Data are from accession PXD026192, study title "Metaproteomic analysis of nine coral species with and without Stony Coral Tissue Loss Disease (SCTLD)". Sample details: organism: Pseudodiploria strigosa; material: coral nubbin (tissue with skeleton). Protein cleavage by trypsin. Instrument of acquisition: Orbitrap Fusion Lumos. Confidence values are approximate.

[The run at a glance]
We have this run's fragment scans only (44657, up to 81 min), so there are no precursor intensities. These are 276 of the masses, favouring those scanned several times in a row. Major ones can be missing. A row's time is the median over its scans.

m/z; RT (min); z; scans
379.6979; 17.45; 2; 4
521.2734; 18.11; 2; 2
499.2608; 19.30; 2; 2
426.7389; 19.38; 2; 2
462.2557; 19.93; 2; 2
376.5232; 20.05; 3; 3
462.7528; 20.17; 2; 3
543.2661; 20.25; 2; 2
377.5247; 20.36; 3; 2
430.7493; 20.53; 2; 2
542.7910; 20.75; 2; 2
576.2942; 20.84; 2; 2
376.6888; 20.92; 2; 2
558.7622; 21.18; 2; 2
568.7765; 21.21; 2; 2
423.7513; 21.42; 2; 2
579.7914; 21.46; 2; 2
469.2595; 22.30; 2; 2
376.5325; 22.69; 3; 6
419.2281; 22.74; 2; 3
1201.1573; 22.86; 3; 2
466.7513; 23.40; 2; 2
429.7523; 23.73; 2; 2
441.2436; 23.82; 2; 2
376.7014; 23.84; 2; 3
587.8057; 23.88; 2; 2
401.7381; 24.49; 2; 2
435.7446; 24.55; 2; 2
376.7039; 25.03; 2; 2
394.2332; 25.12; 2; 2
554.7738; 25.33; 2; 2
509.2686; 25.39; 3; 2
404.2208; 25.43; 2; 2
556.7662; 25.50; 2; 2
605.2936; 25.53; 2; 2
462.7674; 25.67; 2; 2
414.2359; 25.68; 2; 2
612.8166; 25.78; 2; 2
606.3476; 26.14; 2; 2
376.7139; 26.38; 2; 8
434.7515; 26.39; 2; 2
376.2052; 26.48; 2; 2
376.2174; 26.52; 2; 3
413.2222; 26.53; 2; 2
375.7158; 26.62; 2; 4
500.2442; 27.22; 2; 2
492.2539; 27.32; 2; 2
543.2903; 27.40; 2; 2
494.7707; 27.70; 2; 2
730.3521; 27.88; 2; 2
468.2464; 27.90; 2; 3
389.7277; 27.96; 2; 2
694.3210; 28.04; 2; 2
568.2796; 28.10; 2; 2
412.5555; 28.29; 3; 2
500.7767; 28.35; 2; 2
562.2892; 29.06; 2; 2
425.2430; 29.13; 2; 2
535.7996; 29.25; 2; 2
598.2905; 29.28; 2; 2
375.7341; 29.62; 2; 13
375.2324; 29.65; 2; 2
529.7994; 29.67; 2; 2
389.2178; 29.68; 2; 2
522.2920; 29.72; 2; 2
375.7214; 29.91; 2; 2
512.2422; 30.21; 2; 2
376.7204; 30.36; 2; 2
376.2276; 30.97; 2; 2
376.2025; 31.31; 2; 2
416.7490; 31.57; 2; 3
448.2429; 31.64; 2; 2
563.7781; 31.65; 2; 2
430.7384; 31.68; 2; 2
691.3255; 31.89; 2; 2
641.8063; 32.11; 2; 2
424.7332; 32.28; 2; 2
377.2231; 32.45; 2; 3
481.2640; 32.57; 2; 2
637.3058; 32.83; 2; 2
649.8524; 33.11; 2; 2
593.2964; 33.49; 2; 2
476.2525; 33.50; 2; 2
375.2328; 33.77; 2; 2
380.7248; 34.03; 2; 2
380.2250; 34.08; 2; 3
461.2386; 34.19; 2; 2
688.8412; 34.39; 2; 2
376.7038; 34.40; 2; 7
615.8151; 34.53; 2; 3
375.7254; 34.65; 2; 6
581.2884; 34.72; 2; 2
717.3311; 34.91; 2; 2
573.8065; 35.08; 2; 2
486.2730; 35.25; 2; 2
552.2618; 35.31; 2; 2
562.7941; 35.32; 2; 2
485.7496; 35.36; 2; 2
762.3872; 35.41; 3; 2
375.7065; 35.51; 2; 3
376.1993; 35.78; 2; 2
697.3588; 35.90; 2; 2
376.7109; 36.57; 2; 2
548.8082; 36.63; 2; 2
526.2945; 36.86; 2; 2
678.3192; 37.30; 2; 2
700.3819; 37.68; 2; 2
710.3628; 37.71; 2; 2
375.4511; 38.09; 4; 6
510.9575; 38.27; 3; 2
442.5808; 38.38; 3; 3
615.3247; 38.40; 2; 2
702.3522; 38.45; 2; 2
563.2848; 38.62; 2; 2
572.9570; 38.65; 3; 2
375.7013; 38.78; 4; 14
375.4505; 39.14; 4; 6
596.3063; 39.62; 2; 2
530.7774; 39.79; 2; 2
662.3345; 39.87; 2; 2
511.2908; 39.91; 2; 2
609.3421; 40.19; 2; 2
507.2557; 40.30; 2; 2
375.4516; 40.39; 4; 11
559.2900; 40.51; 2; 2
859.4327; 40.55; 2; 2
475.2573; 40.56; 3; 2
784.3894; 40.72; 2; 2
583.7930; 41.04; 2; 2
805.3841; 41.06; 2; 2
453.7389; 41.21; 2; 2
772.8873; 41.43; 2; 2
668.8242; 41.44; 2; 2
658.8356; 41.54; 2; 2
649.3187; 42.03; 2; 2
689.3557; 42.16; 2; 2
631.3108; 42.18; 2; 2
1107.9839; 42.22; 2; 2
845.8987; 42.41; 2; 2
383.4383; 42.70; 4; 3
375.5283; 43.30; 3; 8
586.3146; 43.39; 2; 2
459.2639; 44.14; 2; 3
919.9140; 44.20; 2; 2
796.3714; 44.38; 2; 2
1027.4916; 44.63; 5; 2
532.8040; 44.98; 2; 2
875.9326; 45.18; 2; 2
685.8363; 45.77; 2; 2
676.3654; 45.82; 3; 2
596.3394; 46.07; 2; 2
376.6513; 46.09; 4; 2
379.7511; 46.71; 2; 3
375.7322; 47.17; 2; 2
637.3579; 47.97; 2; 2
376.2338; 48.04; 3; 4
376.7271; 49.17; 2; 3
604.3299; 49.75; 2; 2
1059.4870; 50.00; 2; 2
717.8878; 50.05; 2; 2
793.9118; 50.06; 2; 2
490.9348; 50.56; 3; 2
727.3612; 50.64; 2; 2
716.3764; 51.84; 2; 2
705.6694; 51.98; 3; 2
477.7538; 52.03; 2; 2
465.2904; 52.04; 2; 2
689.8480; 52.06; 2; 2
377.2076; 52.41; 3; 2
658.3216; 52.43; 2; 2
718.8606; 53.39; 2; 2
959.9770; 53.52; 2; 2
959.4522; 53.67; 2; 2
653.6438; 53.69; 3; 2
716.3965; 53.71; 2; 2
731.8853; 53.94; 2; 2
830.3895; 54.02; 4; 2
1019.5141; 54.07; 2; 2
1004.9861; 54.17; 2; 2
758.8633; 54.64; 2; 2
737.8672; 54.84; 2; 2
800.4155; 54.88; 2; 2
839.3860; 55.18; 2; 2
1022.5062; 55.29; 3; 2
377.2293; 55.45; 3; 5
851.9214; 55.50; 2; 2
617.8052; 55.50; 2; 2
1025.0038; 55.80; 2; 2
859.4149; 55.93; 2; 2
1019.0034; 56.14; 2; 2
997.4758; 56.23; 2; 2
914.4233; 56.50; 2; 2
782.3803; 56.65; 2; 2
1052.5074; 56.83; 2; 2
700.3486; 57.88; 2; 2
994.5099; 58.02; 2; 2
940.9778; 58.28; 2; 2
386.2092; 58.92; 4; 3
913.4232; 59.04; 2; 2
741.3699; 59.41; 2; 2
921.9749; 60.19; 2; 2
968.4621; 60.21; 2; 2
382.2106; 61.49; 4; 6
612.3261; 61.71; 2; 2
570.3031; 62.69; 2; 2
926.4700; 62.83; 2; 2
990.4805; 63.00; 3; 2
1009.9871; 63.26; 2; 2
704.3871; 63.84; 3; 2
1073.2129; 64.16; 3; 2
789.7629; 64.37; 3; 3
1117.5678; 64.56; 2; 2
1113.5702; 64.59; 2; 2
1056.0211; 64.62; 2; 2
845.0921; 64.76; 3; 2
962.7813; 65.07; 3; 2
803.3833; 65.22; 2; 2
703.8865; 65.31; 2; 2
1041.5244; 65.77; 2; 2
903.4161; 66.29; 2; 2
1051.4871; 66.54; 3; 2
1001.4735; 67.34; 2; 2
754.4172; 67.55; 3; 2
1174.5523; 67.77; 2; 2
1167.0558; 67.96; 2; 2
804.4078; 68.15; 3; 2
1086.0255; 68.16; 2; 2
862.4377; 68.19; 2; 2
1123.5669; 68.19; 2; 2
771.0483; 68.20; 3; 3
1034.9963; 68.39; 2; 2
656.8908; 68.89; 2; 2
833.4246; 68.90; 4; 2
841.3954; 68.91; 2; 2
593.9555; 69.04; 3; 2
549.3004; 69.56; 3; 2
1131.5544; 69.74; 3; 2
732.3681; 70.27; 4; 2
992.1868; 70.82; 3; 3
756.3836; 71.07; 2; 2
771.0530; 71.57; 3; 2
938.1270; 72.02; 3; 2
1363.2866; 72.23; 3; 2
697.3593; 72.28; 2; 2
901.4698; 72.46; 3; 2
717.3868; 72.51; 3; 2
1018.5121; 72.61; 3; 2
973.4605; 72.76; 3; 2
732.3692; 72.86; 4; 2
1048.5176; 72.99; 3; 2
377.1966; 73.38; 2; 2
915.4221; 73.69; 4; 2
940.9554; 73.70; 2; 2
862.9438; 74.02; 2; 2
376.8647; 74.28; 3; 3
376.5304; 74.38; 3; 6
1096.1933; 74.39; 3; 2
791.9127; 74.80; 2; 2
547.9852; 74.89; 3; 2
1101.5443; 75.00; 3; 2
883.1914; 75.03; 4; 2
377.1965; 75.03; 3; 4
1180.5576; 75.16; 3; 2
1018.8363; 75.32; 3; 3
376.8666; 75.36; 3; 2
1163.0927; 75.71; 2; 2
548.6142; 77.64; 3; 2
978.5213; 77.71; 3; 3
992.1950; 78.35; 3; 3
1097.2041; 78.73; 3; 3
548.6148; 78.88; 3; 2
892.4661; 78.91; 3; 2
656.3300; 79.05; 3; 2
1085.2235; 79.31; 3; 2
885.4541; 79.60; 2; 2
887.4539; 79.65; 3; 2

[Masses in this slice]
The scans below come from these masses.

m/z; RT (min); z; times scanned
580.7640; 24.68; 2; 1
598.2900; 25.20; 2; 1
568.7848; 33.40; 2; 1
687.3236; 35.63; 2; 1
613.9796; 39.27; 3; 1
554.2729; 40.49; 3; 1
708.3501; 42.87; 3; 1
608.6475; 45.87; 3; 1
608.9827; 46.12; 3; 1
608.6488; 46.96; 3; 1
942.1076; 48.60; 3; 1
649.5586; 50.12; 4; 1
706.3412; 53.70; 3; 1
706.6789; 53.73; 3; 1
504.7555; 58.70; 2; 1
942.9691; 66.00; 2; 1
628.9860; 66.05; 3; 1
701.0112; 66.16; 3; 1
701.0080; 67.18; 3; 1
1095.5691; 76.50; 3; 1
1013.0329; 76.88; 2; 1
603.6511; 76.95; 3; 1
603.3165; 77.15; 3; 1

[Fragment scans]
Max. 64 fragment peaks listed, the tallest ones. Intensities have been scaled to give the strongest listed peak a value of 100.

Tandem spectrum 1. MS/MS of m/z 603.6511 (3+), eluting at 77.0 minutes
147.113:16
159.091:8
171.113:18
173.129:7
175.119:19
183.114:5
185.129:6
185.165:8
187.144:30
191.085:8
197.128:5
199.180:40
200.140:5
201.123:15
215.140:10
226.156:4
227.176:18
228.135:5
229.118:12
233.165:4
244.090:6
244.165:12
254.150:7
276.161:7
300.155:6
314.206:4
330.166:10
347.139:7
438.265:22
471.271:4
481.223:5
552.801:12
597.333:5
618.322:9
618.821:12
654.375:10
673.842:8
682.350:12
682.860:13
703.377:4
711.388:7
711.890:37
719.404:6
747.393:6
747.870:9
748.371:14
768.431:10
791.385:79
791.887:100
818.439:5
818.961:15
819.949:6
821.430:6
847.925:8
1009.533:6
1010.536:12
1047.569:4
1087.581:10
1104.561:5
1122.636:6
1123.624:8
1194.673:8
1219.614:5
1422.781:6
Putative IDs:
* IISMQMGGDLGQVFRR isolated at M+1 [0.99]
Marked peaks: 175.119 (y(1)); 199.180 (a(2)); 227.176 (b(2)); 314.206 (b(3)); 347.139 (internal SMQ); 438.265 (y(7)^2); 552.801 (y(10)^2); 618.322 (y(11)^2); 618.821 (y(11)^2 M+1); 673.842 (y(12)-NH3^2); 682.350 (y(12)^2); 747.870 (y(13)^2); 748.371 (y(13)^2 M+1); 791.385 (y(14)^2); 791.887 (y(14)^2 M+1); 847.925 (y(15)^2); 1047.569 (y(9))

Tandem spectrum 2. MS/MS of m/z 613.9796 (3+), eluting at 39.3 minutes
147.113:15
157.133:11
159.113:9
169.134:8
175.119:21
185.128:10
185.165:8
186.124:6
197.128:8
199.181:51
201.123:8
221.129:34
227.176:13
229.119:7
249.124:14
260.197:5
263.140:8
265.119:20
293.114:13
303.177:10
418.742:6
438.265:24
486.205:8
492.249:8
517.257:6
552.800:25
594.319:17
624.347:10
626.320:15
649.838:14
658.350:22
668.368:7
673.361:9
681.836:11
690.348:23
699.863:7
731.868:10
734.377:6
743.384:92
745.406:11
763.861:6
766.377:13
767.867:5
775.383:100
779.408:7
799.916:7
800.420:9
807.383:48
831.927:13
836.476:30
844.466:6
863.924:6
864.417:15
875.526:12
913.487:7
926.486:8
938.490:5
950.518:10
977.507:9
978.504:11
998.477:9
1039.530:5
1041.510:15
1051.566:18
Putative IDs:
* IISM[+15.9949]QM[+15.9949]GGDLGQVFRR [0.99]
Marked peaks: 175.119 (y(1)); 199.181 (a(2)); 227.176 (b(2)); 438.265 (y(7)^2); 552.800 (y(10)^2); 594.319 (y(11)-CH4SO^2); 626.320 (y(11)^2); 658.350 (y(12)-CH4SO^2); 681.836 (y(12)-NH3^2); 690.348 (y(12)^2); 731.868 (y(13)-CH4SO^2); 745.406 (y(6)-NH3); 763.861 (y(13)^2); 775.383 (y(14)-CH4SO^2); 807.383 (y(14)^2); 831.927 (y(15)-CH4SO^2); 863.924 (y(15)^2); 875.526 (y(7))

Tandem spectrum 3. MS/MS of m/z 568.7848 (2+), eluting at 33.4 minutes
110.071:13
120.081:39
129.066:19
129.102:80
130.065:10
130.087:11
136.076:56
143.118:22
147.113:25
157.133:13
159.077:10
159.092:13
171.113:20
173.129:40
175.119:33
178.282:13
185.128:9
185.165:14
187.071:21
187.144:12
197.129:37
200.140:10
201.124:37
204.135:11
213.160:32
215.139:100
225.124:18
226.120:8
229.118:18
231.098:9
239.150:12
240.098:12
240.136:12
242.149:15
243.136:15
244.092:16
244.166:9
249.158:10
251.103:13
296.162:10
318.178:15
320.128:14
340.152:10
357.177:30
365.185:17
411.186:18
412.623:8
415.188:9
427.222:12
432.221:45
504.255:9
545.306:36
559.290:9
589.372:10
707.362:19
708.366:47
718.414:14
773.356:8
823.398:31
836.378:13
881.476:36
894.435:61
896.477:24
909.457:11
Putative IDs:
* EIADYINNGK [0.99]
Marked peaks: 129.102 (y(1)-H2O); 130.087 (y(1)-NH3); 136.076 (imm. Y); 147.113 (y(1)); 204.135 (y(2)); 215.139 (a(2)); 225.124 (b(2)-H2O); 243.136 (b(2)); 296.162 (b(3)-H2O); 318.178 (y(3)); 411.186 (b(4)-H2O); 415.188 (y(4)-NH3); 432.221 (y(4)); 504.255 (y(9)^2); 545.306 (y(5)); 708.366 (y(6)); 823.398 (y(7)); 894.435 (y(8))

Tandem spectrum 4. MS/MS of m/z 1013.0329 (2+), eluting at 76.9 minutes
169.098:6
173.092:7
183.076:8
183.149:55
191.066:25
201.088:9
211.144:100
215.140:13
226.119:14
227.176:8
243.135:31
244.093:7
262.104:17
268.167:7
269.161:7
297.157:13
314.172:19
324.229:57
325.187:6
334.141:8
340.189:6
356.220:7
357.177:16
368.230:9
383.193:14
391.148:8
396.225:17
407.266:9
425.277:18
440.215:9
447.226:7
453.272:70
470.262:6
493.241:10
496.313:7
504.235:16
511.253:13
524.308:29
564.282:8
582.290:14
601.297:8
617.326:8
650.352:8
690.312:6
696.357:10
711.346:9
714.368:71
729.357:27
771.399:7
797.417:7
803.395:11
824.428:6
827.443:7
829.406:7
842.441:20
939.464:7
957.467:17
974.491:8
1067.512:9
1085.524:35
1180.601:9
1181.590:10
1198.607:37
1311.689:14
Putative IDs:
* AGPAVDAFIEQVLPLLEAGD [0.70]
* AGPAVDAFIEQLVPLLEAGD [0.05]
* something unlisted [0.25]
Marked peaks (first sequence): 191.066 (y(2)); 226.119 (b(3)); 244.093 (y(3)-H2O); 262.104 (y(3)); 268.167 (internal PAV); 269.161 (a(4)); 297.157 (b(4)); 314.172 (internal LEA); 324.229 (internal LPL); 325.187 (internal GPAV); 334.141 (internal DAF); 356.220 (internal LLE); 357.177 (internal EQV); 368.230 (a(5)); 383.193 (internal PAVD); 391.148 (y(4)); 396.225 (b(5)); 447.226 (internal DAFI); 453.272 (internal PLLE); 470.262 (internal IEQV); 493.241 (b(6)-H2O); 504.235 (y(5)); 511.253 (b(6)); 524.308 (internal PLLEA); 564.282 (b(7)-H2O); 582.290 (b(7)); 601.297 (internal PAVDAF); 696.357 (y(7)-H2O); 711.346 (b(8)-H2O); 714.368 (y(7)); 729.357 (b(8)); 824.428 (b(9)-H2O); 842.441 (b(9)); 1180.601 (b(12)-H2O); 1181.590 (b(12)-NH3); 1198.607 (b(12)); 1311.689 (b(13))

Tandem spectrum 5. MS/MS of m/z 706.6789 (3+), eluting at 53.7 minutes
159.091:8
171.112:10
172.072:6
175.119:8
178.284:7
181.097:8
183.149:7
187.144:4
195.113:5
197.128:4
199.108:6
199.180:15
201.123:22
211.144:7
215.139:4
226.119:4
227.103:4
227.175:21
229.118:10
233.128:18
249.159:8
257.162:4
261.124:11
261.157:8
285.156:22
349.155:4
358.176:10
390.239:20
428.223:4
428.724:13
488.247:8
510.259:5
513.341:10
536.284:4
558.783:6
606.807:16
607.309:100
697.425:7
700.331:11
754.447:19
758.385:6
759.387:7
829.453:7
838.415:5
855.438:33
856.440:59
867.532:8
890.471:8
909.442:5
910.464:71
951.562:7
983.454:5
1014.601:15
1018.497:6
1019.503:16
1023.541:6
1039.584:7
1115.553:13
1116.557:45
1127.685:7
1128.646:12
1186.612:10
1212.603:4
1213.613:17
Putative IDs:
* DIFKDFAEM[+15.9949]NPEKFQNK isolated at M+1 [0.40]
* something unlisted [0.60]
Marked peaks: 195.113 (y(3)^2); 201.123 (a(2)); 229.118 (b(2)); 261.157 (y(2)); 358.176 (b(3)-H2O); 536.284 (y(4)); 700.331 (parent-H2O^3); 890.471 (y(7))

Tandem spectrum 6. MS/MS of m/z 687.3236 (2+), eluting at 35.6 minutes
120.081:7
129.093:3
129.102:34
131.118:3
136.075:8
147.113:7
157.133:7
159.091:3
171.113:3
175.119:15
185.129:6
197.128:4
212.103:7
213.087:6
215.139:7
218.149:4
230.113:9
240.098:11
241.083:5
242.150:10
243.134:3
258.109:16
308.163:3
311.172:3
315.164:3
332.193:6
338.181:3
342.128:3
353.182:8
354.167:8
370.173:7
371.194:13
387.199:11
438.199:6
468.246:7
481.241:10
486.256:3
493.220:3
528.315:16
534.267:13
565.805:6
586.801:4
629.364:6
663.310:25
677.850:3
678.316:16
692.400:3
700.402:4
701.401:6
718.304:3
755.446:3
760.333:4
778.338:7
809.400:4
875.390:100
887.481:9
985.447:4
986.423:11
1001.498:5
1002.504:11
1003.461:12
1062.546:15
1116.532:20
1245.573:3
Putative IDs:
* QELQPDEFPDR [0.99]
Marked peaks: 120.081 (imm. F); 175.119 (y(1)); 213.087 (internal PD); 230.113 (a(2)); 240.098 (b(2)-H2O); 241.083 (b(2)-NH3); 242.150 (internal LQ); 258.109 (b(2)); 342.128 (internal PDE); 353.182 (b(3)-H2O); 354.167 (b(3)-NH3); 370.173 (y(3)-NH3); 371.194 (b(3)); 387.199 (y(3)); 438.199 (y(7)^2); 468.246 (internal ELQP); 481.241 (b(4)-H2O); 493.220 (y(8)-H2O^2); 534.267 (y(4)); 663.310 (y(5)); 678.316 (parent-H2O^2); 760.333 (y(6)-H2O); 778.338 (y(6)); 875.390 (y(7)); 985.447 (y(8)-H2O); 986.423 (y(8)-NH3); 1116.532 (y(9)); 1245.573 (y(10))
Likely interfering peptide: ELKDWATPVNAK, 2+, precursor 686.37. Ions: 147.113 (y(1)); 218.149 (y(2)); 243.134 (b(2)); 332.193 (y(3)); 486.256 (b(4)); 528.315 (y(5)); 629.364 (y(6)); 700.402 (y(7))

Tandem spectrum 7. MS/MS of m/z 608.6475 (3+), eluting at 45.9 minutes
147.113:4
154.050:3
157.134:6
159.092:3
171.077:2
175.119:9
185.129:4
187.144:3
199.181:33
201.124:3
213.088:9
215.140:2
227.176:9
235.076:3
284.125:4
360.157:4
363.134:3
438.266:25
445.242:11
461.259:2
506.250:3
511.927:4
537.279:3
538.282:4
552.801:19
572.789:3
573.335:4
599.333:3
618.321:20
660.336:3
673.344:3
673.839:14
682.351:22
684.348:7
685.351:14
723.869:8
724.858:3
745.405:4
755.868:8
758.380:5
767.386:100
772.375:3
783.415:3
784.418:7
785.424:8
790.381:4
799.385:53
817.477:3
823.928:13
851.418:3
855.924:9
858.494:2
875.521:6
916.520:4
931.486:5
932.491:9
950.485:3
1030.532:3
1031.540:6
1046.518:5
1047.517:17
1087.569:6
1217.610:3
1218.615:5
Against scan 2, this peptide measures about 16.00 Da lighter. The peaks in common include that scan's b(2), y(1), y(7), y(7)^2 and y(10)^2. Shifted by that mass, divided by the ion's charge: scan 2's y(11)^2 to 618.321, y(12)^2 to 682.351, y(13)^2 to 755.868, y(14)^2 to 799.385, y(15)^2 to 855.924.
Putative IDs:
* IISM[+15.9949]QMGGDLGQVFRR [0.99]
Marked peaks: 175.119 (y(1)); 199.181 (a(2)); 201.124 (internal IS); 227.176 (b(2)); 235.076 (internal SM[+15.9949]); 363.134 (internal SM[+15.9949]Q); 438.266 (y(7)^2); 461.259 (y(3)-NH3); 552.801 (y(10)^2); 618.321 (y(11)^2); 673.344 (y(12)-H2O^2); 673.839 (y(12)-NH3^2); 682.351 (y(12)^2); 723.869 (y(13)-CH4SO^2); 755.868 (y(13)^2); 767.386 (y(14)-CH4SO^2); 790.381 (y(14)-H2O^2); 799.385 (y(14)^2); 823.928 (y(15)-CH4SO^2); 855.924 (y(15)^2); 858.494 (y(7)-NH3); 875.521 (y(7)); 1087.569 (y(10)-NH3); 1218.615 (y(11)-NH3)

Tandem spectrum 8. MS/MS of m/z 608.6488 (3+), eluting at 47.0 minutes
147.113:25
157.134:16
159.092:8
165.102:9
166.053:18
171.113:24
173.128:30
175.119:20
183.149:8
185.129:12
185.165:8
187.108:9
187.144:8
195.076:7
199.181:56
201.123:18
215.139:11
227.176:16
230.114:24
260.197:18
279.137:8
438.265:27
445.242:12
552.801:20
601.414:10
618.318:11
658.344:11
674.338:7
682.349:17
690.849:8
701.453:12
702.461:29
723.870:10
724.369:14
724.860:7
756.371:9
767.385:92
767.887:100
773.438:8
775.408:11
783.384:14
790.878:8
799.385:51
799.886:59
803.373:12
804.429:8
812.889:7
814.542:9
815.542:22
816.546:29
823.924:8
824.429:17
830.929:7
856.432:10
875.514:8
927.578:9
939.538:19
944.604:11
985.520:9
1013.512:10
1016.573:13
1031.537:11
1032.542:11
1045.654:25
The same precursor as scan 7. Recurring here: scan 7's b(2), y(1), y(7), y(7)^2, y(10)^2, y(11)^2, y(12)^2 and y(14)^2.
Putative IDs:
* IISM[+15.9949]QMGGDLGQVFRR [0.90]
Marked peaks: 175.119 (y(1)); 199.181 (a(2)); 227.176 (b(2)); 438.265 (y(7)^2); 552.801 (y(10)^2); 618.318 (y(11)^2); 682.349 (y(12)^2); 767.385 (y(14)-CH4SO^2); 767.887 (y(14)-CH4SO^2 M+1); 790.878 (y(14)-NH3^2); 799.385 (y(14)^2); 799.886 (y(14)^2 M+1); 875.514 (y(7))

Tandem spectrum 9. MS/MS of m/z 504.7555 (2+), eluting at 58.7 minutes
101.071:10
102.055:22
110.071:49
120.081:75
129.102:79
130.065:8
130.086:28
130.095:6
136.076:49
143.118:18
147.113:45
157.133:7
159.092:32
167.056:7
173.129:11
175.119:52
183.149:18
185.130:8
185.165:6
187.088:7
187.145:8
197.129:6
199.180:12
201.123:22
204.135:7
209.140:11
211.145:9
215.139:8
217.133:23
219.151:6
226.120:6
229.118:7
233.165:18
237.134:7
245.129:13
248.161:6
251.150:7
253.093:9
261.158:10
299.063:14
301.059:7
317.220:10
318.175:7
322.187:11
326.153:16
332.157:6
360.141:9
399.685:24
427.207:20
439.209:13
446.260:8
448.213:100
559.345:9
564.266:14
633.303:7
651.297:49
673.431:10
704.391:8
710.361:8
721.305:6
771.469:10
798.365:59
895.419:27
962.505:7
Putative IDs:
* IPFSHHDR [0.90]
Marked peaks: 110.071 (imm. H); 120.081 (imm. F); 175.119 (y(1)); 183.149 (a(2)); 211.145 (b(2)); 217.133 (internal PF-CO); 245.129 (internal PF); 253.093 (internal HD); 326.153 (y(5)^2); 399.685 (y(6)^2); 427.207 (y(3)); 439.209 (y(7)-H2O^2); 448.213 (y(7)^2); 564.266 (y(4)); 651.297 (y(5)); 721.305 (internal PFSHHD); 798.365 (y(6)); 895.419 (y(7))

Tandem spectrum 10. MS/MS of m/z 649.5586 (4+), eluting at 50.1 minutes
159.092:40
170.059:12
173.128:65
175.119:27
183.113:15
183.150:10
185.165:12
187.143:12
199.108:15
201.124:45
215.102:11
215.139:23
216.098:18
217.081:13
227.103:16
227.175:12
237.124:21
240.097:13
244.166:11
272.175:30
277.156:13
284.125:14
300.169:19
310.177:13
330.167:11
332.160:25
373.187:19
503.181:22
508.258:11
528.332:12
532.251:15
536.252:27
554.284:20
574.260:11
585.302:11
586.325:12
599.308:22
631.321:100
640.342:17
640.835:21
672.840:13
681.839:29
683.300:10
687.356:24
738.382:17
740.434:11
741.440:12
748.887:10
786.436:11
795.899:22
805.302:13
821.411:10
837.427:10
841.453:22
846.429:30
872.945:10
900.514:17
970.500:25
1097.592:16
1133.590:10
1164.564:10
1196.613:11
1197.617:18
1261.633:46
Putative IDs:
* SSQPEM[+15.9949]EVTDLTPGHEYEFRVK [0.90]
Marked peaks: 330.167 (internal EVT); 503.181 (internal PEM[+15.9949]E); 554.284 (y(8)^2); 631.321 (y(10)^2); 672.840 (y(11)-H2O^2); 681.839 (y(11)^2); 738.382 (y(12)^2); 795.899 (y(13)^2); 805.302 (b(7)); 837.427 (y(14)-H2O^2); 841.453 (y(6)); 846.429 (y(14)^2); 970.500 (y(7)); 1164.564 (y(9)); 1261.633 (y(10))

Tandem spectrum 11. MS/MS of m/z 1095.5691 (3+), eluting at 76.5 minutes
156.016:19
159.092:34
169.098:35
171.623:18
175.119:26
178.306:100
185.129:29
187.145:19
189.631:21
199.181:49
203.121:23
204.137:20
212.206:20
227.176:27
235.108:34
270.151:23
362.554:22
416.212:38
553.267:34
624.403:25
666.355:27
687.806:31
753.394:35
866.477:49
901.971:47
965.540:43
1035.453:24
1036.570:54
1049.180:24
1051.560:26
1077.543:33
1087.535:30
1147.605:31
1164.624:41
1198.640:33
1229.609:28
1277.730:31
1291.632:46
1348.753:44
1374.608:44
Putative IDs:
* M[+15.9949]TQIMFESFNLPATYITIQAVLSLYASGR isolated at M+3 [0.50]
* MTQIMFESFNLPAMYVTIQAVLSLYASGR isolated at M+3 [0.35]
* something unlisted [0.15]
Marked peaks (first sequence): 175.119 (y(1)); 553.267 (y(5)); 666.355 (y(6)); 753.394 (y(7)); 866.477 (y(8)); 965.540 (y(9)); 1036.570 (y(10)); 1147.605 (y(11)-NH3); 1164.624 (y(11)); 1277.730 (y(12))

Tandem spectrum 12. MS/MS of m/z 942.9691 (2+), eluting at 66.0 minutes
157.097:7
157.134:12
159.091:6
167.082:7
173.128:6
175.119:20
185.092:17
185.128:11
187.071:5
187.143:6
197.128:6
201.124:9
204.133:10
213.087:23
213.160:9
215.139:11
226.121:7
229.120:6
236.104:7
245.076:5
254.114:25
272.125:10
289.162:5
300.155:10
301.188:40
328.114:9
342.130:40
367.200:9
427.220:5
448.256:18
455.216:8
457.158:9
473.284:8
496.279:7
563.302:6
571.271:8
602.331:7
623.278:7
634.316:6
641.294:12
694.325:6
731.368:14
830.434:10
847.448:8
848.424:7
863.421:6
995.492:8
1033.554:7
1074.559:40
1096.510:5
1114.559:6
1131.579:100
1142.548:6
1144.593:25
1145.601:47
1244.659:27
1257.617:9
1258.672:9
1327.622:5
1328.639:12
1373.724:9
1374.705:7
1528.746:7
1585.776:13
Putative IDs:
* ALDPDEIGPFVEELANR [0.99]
Marked peaks: 157.134 (a(2)); 175.119 (y(1)); 185.128 (b(2)); 289.162 (y(2)); 300.155 (b(3)); 328.114 (internal DPD); 342.130 (internal PDE); 455.216 (internal PDEI); 457.158 (internal DPDE); 473.284 (y(4)); 602.331 (y(5)); 731.368 (y(6)); 830.434 (y(7)); 1074.559 (y(9)); 1114.559 (y(10)-NH3); 1131.579 (y(10)); 1244.659 (y(11)); 1585.776 (y(14))

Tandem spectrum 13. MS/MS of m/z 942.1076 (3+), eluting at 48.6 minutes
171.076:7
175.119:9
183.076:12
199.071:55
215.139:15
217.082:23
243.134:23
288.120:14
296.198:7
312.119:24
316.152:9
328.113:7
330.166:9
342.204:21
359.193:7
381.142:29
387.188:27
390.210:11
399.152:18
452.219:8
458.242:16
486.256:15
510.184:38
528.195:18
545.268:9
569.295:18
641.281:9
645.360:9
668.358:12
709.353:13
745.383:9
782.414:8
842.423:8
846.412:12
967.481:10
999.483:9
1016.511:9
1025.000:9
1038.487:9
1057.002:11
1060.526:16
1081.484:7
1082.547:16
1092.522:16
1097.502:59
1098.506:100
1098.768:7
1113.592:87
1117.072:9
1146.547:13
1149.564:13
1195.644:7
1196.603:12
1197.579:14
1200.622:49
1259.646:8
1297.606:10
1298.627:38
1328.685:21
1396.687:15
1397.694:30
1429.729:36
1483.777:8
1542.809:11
Putative IDs:
* [-17.0265]-QAESELADANESLSHLTAQHGSLSM[+15.9949]AK [0.99]
Marked peaks: 183.076 (b(2)); 288.120 (internal AES); 312.119 (b(3)); 330.166 (internal SEL); 381.142 (b(4)-H2O); 399.152 (b(4)); 452.219 (y(4)); 510.184 (b(5)-H2O); 528.195 (b(5)); 641.281 (b(6)); 645.360 (y(7)-CH4SO); 709.353 (y(7)); 782.414 (y(8)-CH4SO); 842.423 (y(16)^2); 846.412 (y(8)); 999.483 (y(19)^2); 1025.000 (y(20)-CH4SO^2); 1057.002 (y(20)^2); 1060.526 (y(21)-CH4SO^2); 1092.522 (y(21)^2); 1146.547 (y(11)); 1195.644 (y(12)-CH4SO); 1259.646 (y(12)); 1396.687 (y(13))
Likely interfering peptide: VTDAVVTVPAYFNDSQR, 2+, precursor 941.47. Ions: 175.119 (y(1)); 316.152 (b(3)); 387.188 (b(4)); 390.210 (y(3)); 486.256 (b(5)); 1097.502 (y(9))

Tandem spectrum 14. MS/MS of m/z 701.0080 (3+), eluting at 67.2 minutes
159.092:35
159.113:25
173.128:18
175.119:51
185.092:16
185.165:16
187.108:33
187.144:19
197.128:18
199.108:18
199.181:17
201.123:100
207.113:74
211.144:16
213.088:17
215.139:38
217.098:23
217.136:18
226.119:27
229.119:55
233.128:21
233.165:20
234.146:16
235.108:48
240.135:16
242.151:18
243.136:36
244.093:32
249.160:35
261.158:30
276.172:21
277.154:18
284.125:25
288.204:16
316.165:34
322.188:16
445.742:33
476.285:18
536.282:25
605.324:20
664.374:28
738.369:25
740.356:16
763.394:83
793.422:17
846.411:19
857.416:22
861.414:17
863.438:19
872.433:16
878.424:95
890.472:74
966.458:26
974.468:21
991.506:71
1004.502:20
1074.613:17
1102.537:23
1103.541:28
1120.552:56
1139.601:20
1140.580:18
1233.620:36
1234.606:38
Putative IDs:
* DIFKDFAEMNPEKFQNK [0.99]
Marked peaks: 201.123 (a(2)); 229.119 (b(2)); 261.158 (y(2)); 445.742 (y(7)^2); 536.282 (y(4)); 664.374 (y(5)); 793.422 (y(6)); 890.472 (y(7)); 966.458 (b(8))

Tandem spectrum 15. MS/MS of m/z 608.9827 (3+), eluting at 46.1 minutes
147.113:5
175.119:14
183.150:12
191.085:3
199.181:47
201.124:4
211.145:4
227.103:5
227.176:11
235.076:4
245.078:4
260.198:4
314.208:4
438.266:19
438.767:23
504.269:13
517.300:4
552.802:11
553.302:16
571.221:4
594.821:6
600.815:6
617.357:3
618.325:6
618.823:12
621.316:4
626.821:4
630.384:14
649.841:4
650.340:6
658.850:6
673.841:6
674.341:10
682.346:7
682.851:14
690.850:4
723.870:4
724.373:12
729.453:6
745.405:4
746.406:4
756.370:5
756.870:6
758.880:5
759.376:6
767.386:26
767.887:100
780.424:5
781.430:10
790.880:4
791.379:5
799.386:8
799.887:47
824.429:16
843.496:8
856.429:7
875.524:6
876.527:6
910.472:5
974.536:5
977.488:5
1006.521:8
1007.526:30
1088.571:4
Putative IDs:
* IISM[+15.9949]QMGGDLGQVFRR isolated at M+1 [0.80]
* IISM[+15.9949]Q[+0.9840]MGGDLGQVFRR [0.10]
Marked peaks (first sequence): 175.119 (y(1)); 199.181 (a(2)); 227.176 (b(2)); 314.208 (b(3)); 438.266 (y(7)^2); 438.767 (y(7)^2 M+1); 552.802 (y(10)^2); 553.302 (y(10)^2 M+1); 618.325 (y(11)^2); 618.823 (y(11)^2 M+1); 673.841 (y(12)-NH3^2); 674.341 (y(12)-NH3^2 M+1); 682.346 (y(12)^2); 682.851 (y(12)^2 M+1); 767.386 (y(14)-CH4SO^2); 767.887 (y(14)-CH4SO^2 M+1); 799.386 (y(14)^2); 799.887 (y(14)^2 M+1); 875.524 (y(7)); 876.527 (y(7) M+1)

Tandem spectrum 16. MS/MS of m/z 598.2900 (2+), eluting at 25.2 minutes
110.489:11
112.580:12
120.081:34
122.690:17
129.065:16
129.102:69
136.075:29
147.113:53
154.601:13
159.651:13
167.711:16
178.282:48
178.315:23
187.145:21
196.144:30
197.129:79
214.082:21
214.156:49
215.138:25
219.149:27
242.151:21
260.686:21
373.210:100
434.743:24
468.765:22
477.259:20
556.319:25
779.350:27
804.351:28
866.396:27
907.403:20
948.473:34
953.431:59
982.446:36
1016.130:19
Putative IDs:
* QISSGAYDPEK isolated at M+1 [0.99]
Marked peaks: 129.102 (y(1)-H2O); 136.075 (imm. Y); 147.113 (y(1)); 214.156 (a(2)); 242.151 (b(2)); 373.210 (y(3)); 779.350 (y(7)); 804.351 (b(8)-H2O); 866.396 (y(8)); 953.431 (y(9))

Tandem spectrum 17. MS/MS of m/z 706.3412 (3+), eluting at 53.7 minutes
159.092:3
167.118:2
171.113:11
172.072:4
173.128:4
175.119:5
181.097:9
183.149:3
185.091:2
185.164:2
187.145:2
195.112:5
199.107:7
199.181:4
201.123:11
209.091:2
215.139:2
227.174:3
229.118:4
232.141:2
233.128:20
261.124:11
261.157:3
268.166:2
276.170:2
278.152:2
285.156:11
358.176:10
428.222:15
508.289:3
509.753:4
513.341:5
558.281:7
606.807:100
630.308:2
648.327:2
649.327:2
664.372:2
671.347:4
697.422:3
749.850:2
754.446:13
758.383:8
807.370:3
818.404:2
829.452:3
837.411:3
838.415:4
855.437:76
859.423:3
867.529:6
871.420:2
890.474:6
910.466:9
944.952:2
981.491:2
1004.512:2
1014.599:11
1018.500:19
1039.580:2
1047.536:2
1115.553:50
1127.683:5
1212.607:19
Against scan 14, this peptide measures about 16.00 Da heavier. Shared peaks include that scan's b(2), y(2), y(5) and y(7).
Putative IDs:
* DIFKDFAEM[+15.9949]NPEKFQNK [0.90]
Marked peaks: 195.112 (y(3)^2); 201.123 (a(2)); 229.118 (b(2)); 261.157 (y(2)); 358.176 (b(3)-H2O); 664.372 (y(5)); 749.850 (y(12)^2); 807.370 (y(13)^2); 837.411 (b(7)); 871.420 (y(14)^2); 890.474 (y(7)); 944.952 (y(15)^2); 1004.512 (y(8))

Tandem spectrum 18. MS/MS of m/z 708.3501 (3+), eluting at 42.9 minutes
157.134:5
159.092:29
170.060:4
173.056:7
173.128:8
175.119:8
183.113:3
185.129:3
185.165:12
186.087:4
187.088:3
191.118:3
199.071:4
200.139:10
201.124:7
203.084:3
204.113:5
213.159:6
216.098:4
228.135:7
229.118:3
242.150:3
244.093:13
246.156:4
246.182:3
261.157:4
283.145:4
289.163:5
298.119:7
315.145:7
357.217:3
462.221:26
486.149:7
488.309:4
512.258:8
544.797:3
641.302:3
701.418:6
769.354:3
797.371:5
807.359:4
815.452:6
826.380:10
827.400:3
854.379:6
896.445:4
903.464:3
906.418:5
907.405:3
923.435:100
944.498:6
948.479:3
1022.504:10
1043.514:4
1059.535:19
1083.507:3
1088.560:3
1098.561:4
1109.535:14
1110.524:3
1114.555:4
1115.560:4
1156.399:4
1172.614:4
Putative IDs:
* VLWQGSDDLSVPGQEHEAR [0.90]
Marked peaks: 159.092 (imm. W); 173.128 (internal LS-CO); 175.119 (y(1)); 183.113 (internal LS-H2O); 185.165 (a(2)); 186.087 (internal QG); 201.124 (internal LS); 213.159 (b(2)); 229.118 (internal DL); 246.156 (y(2)); 315.145 (internal WQ); 462.221 (y(8)^2); 512.258 (y(4)); 641.302 (y(5)); 769.354 (y(6)); 826.380 (y(7)); 854.379 (y(16)-NH3^2); 923.435 (y(8)); 1022.504 (y(9)); 1083.507 (b(10)-H2O); 1109.535 (y(10))

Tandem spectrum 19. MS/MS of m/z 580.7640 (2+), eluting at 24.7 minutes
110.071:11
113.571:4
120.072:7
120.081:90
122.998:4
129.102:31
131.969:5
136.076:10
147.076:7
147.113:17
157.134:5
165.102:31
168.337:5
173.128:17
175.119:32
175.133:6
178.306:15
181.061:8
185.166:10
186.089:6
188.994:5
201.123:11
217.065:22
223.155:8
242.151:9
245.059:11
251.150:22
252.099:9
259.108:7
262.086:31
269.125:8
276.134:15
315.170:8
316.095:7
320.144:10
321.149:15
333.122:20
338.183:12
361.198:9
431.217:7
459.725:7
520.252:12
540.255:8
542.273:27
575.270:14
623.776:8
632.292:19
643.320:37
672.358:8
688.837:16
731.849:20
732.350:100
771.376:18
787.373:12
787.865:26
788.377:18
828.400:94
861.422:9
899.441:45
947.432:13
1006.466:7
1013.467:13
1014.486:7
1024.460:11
Putative IDs:
* M[+15.9949]NAGQTGFYR [0.99]
Marked peaks: 120.081 (imm. F); 136.076 (imm. Y); 175.119 (y(1)); 186.089 (internal NA); 245.059 (b(2)-NH3); 262.086 (b(2)); 269.125 (b(3)-CH4SO); 316.095 (b(3)-NH3); 333.122 (b(3)); 338.183 (y(2)); 542.273 (y(4)); 643.320 (y(5)); 771.376 (y(6)); 828.400 (y(7)); 899.441 (y(8)); 1013.467 (y(9))

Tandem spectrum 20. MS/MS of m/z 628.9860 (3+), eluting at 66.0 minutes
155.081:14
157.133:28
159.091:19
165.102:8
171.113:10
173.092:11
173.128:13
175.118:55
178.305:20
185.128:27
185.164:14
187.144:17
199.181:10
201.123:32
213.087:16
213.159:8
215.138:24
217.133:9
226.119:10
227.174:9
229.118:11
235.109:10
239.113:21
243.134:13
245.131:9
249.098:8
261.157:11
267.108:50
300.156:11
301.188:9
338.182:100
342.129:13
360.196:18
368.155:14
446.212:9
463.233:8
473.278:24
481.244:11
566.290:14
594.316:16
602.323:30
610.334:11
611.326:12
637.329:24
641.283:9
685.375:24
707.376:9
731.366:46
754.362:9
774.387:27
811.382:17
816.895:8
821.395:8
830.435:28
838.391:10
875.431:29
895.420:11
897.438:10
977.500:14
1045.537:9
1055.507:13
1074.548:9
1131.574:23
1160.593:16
The same neutral mass as scan 12, at another charge and at about the same time. Recurring here: scan 12's b(3), y(1), y(4), y(5), y(6), y(7), y(9) and y(10).
Putative IDs:
* ALDPDEIGPFVEELANR [0.99]
Marked peaks: 157.133 (a(2)); 175.118 (y(1)); 185.128 (b(2)); 300.156 (b(3)); 342.129 (internal PDE); 360.196 (y(3)); 473.278 (y(4)); 566.290 (y(10)^2); 602.323 (y(5)); 641.283 (b(6)); 731.366 (y(6)); 754.362 (b(7)); 811.382 (b(8)); 830.435 (y(7)); 977.500 (y(8)); 1055.507 (b(10)); 1074.548 (y(9)); 1131.574 (y(10))

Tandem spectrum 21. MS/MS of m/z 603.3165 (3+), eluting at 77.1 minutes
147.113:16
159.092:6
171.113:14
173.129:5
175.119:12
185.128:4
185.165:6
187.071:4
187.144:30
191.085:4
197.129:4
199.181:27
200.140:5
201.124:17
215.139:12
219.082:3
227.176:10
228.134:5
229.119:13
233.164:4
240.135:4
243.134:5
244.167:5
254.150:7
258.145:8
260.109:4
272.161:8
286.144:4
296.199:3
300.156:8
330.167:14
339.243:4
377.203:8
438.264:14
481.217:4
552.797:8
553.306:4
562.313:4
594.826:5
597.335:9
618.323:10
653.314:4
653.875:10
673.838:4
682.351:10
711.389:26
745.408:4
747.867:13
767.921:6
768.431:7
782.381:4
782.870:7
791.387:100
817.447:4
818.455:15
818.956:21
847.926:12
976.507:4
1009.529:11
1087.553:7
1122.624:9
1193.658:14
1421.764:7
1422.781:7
Compared with scan 7, this peptide measures about 15.99 Da lighter. The peaks in common include that scan's b(2), y(1), y(7)^2, y(10)^2, y(11)^2 and y(12)^2. Moved by the same mass, divided by the ion's charge: that scan's y(13)^2 to 747.867, y(14)^2 to 791.387, y(15)^2 to 847.926.
Putative IDs:
* IISMQMGGDLGQVFRR [0.99]
Marked peaks: 175.119 (y(1)); 199.181 (a(2)); 227.176 (b(2)); 296.199 (b(3)-H2O); 438.264 (y(7)^2); 552.797 (y(10)^2); 618.323 (y(11)^2); 673.838 (y(12)-NH3^2); 682.351 (y(12)^2); 745.408 (y(6)-NH3); 747.867 (y(13)^2); 782.381 (y(14)-H2O^2); 782.870 (y(14)-NH3^2); 791.387 (y(14)^2); 847.926 (y(15)^2)

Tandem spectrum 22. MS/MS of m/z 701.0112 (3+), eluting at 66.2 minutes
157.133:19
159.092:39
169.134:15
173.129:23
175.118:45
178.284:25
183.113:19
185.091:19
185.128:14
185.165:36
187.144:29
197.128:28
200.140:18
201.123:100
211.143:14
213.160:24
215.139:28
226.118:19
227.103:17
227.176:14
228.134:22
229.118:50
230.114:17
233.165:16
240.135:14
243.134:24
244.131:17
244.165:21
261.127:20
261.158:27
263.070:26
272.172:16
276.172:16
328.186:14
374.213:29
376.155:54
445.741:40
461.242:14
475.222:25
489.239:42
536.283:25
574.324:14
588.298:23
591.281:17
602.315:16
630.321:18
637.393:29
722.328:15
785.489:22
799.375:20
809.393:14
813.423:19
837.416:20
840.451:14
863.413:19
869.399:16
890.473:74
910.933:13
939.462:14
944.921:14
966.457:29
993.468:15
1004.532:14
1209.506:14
Same precursor as scan 14. Shared peaks include scan 14's b(2), b(8), y(2), y(4), y(7) and y(7)^2.
Putative IDs:
* DIFKDFAEMNPEKFQNK [0.99]
Marked peaks: 201.123 (a(2)); 229.118 (b(2)); 244.131 (y(2)-NH3); 261.158 (y(2)); 445.741 (y(7)^2); 475.222 (b(8)-NH3^2); 536.283 (y(4)); 630.321 (internal PEKFQ); 799.375 (y(13)^2); 837.416 (b(7)); 863.413 (y(14)^2); 890.473 (y(7)); 966.457 (b(8))

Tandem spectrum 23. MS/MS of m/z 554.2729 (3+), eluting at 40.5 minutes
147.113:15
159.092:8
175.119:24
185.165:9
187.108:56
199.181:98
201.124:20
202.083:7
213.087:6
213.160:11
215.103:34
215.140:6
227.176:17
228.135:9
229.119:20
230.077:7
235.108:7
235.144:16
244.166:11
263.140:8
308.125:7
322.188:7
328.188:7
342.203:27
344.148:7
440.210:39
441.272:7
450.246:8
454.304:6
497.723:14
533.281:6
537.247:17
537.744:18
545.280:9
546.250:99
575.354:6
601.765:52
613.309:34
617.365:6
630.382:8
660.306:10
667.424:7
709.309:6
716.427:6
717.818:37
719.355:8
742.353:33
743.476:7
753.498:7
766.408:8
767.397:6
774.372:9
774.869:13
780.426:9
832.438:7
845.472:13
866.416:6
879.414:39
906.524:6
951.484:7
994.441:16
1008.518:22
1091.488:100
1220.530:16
Putative IDs:
* IIDVEPDHEYQFR [0.99]
Marked peaks: 175.119 (y(1)); 187.108 (internal DV-CO); 199.181 (a(2)); 201.124 (internal ID-CO); 213.087 (internal PD); 215.103 (internal DV); 227.176 (b(2)); 229.119 (internal ID); 322.188 (y(2)); 328.188 (internal IDV); 342.203 (b(3)); 344.148 (internal DVE); 440.210 (y(6)^2); 441.272 (b(4)); 450.246 (y(3)); 497.723 (y(7)^2); 537.247 (y(8)-H2O^2); 537.744 (y(8)-H2O^2 M+1); 546.250 (y(8)^2); 601.765 (y(9)-H2O^2); 613.309 (y(4)); 660.306 (y(10)^2); 709.309 (y(11)-NH3^2); 717.818 (y(11)^2); 742.353 (y(5)); 879.414 (y(6)); 994.441 (y(7)); 1091.488 (y(8)); 1220.530 (y(9))

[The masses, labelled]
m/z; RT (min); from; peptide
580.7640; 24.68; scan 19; M[+15.9949]NAGQTGFYR
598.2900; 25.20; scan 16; QISSGAYDPEK isolated at M+1
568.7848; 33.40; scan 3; EIADYINNGK
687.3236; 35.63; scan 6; QELQPDEFPDR
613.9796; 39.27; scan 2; IISM[+15.9949]QM[+15.9949]GGDLGQVFRR
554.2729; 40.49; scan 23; IIDVEPDHEYQFR
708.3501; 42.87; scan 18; VLWQGSDDLSVPGQEHEAR
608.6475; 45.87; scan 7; IISM[+15.9949]QMGGDLGQVFRR
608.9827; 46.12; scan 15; IISM[+15.9949]QMGGDLGQVFRR isolated at M+1 (uncertain)
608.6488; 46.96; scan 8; IISM[+15.9949]QMGGDLGQVFRR
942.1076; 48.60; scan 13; [-17.0265]-QAESELADANESLSHLTAQHGSLSM[+15.9949]AK
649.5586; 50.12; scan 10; SSQPEM[+15.9949]EVTDLTPGHEYEFRVK
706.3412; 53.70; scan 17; DIFKDFAEM[+15.9949]NPEKFQNK
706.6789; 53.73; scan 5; DIFKDFAEM[+15.9949]NPEKFQNK isolated at M+1 (only a guess)
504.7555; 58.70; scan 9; IPFSHHDR
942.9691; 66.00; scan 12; ALDPDEIGPFVEELANR
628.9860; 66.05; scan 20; ALDPDEIGPFVEELANR
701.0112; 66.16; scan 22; DIFKDFAEMNPEKFQNK
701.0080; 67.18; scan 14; DIFKDFAEMNPEKFQNK
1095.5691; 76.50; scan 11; M[+15.9949]TQIMFESFNLPATYITIQAVLSLYASGR isolated at M+3 (uncertain)
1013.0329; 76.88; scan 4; AGPAVDAFIEQVLPLLEAGD (uncertain)
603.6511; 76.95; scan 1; IISMQMGGDLGQVFRR isolated at M+1
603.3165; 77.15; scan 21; IISMQMGGDLGQVFRR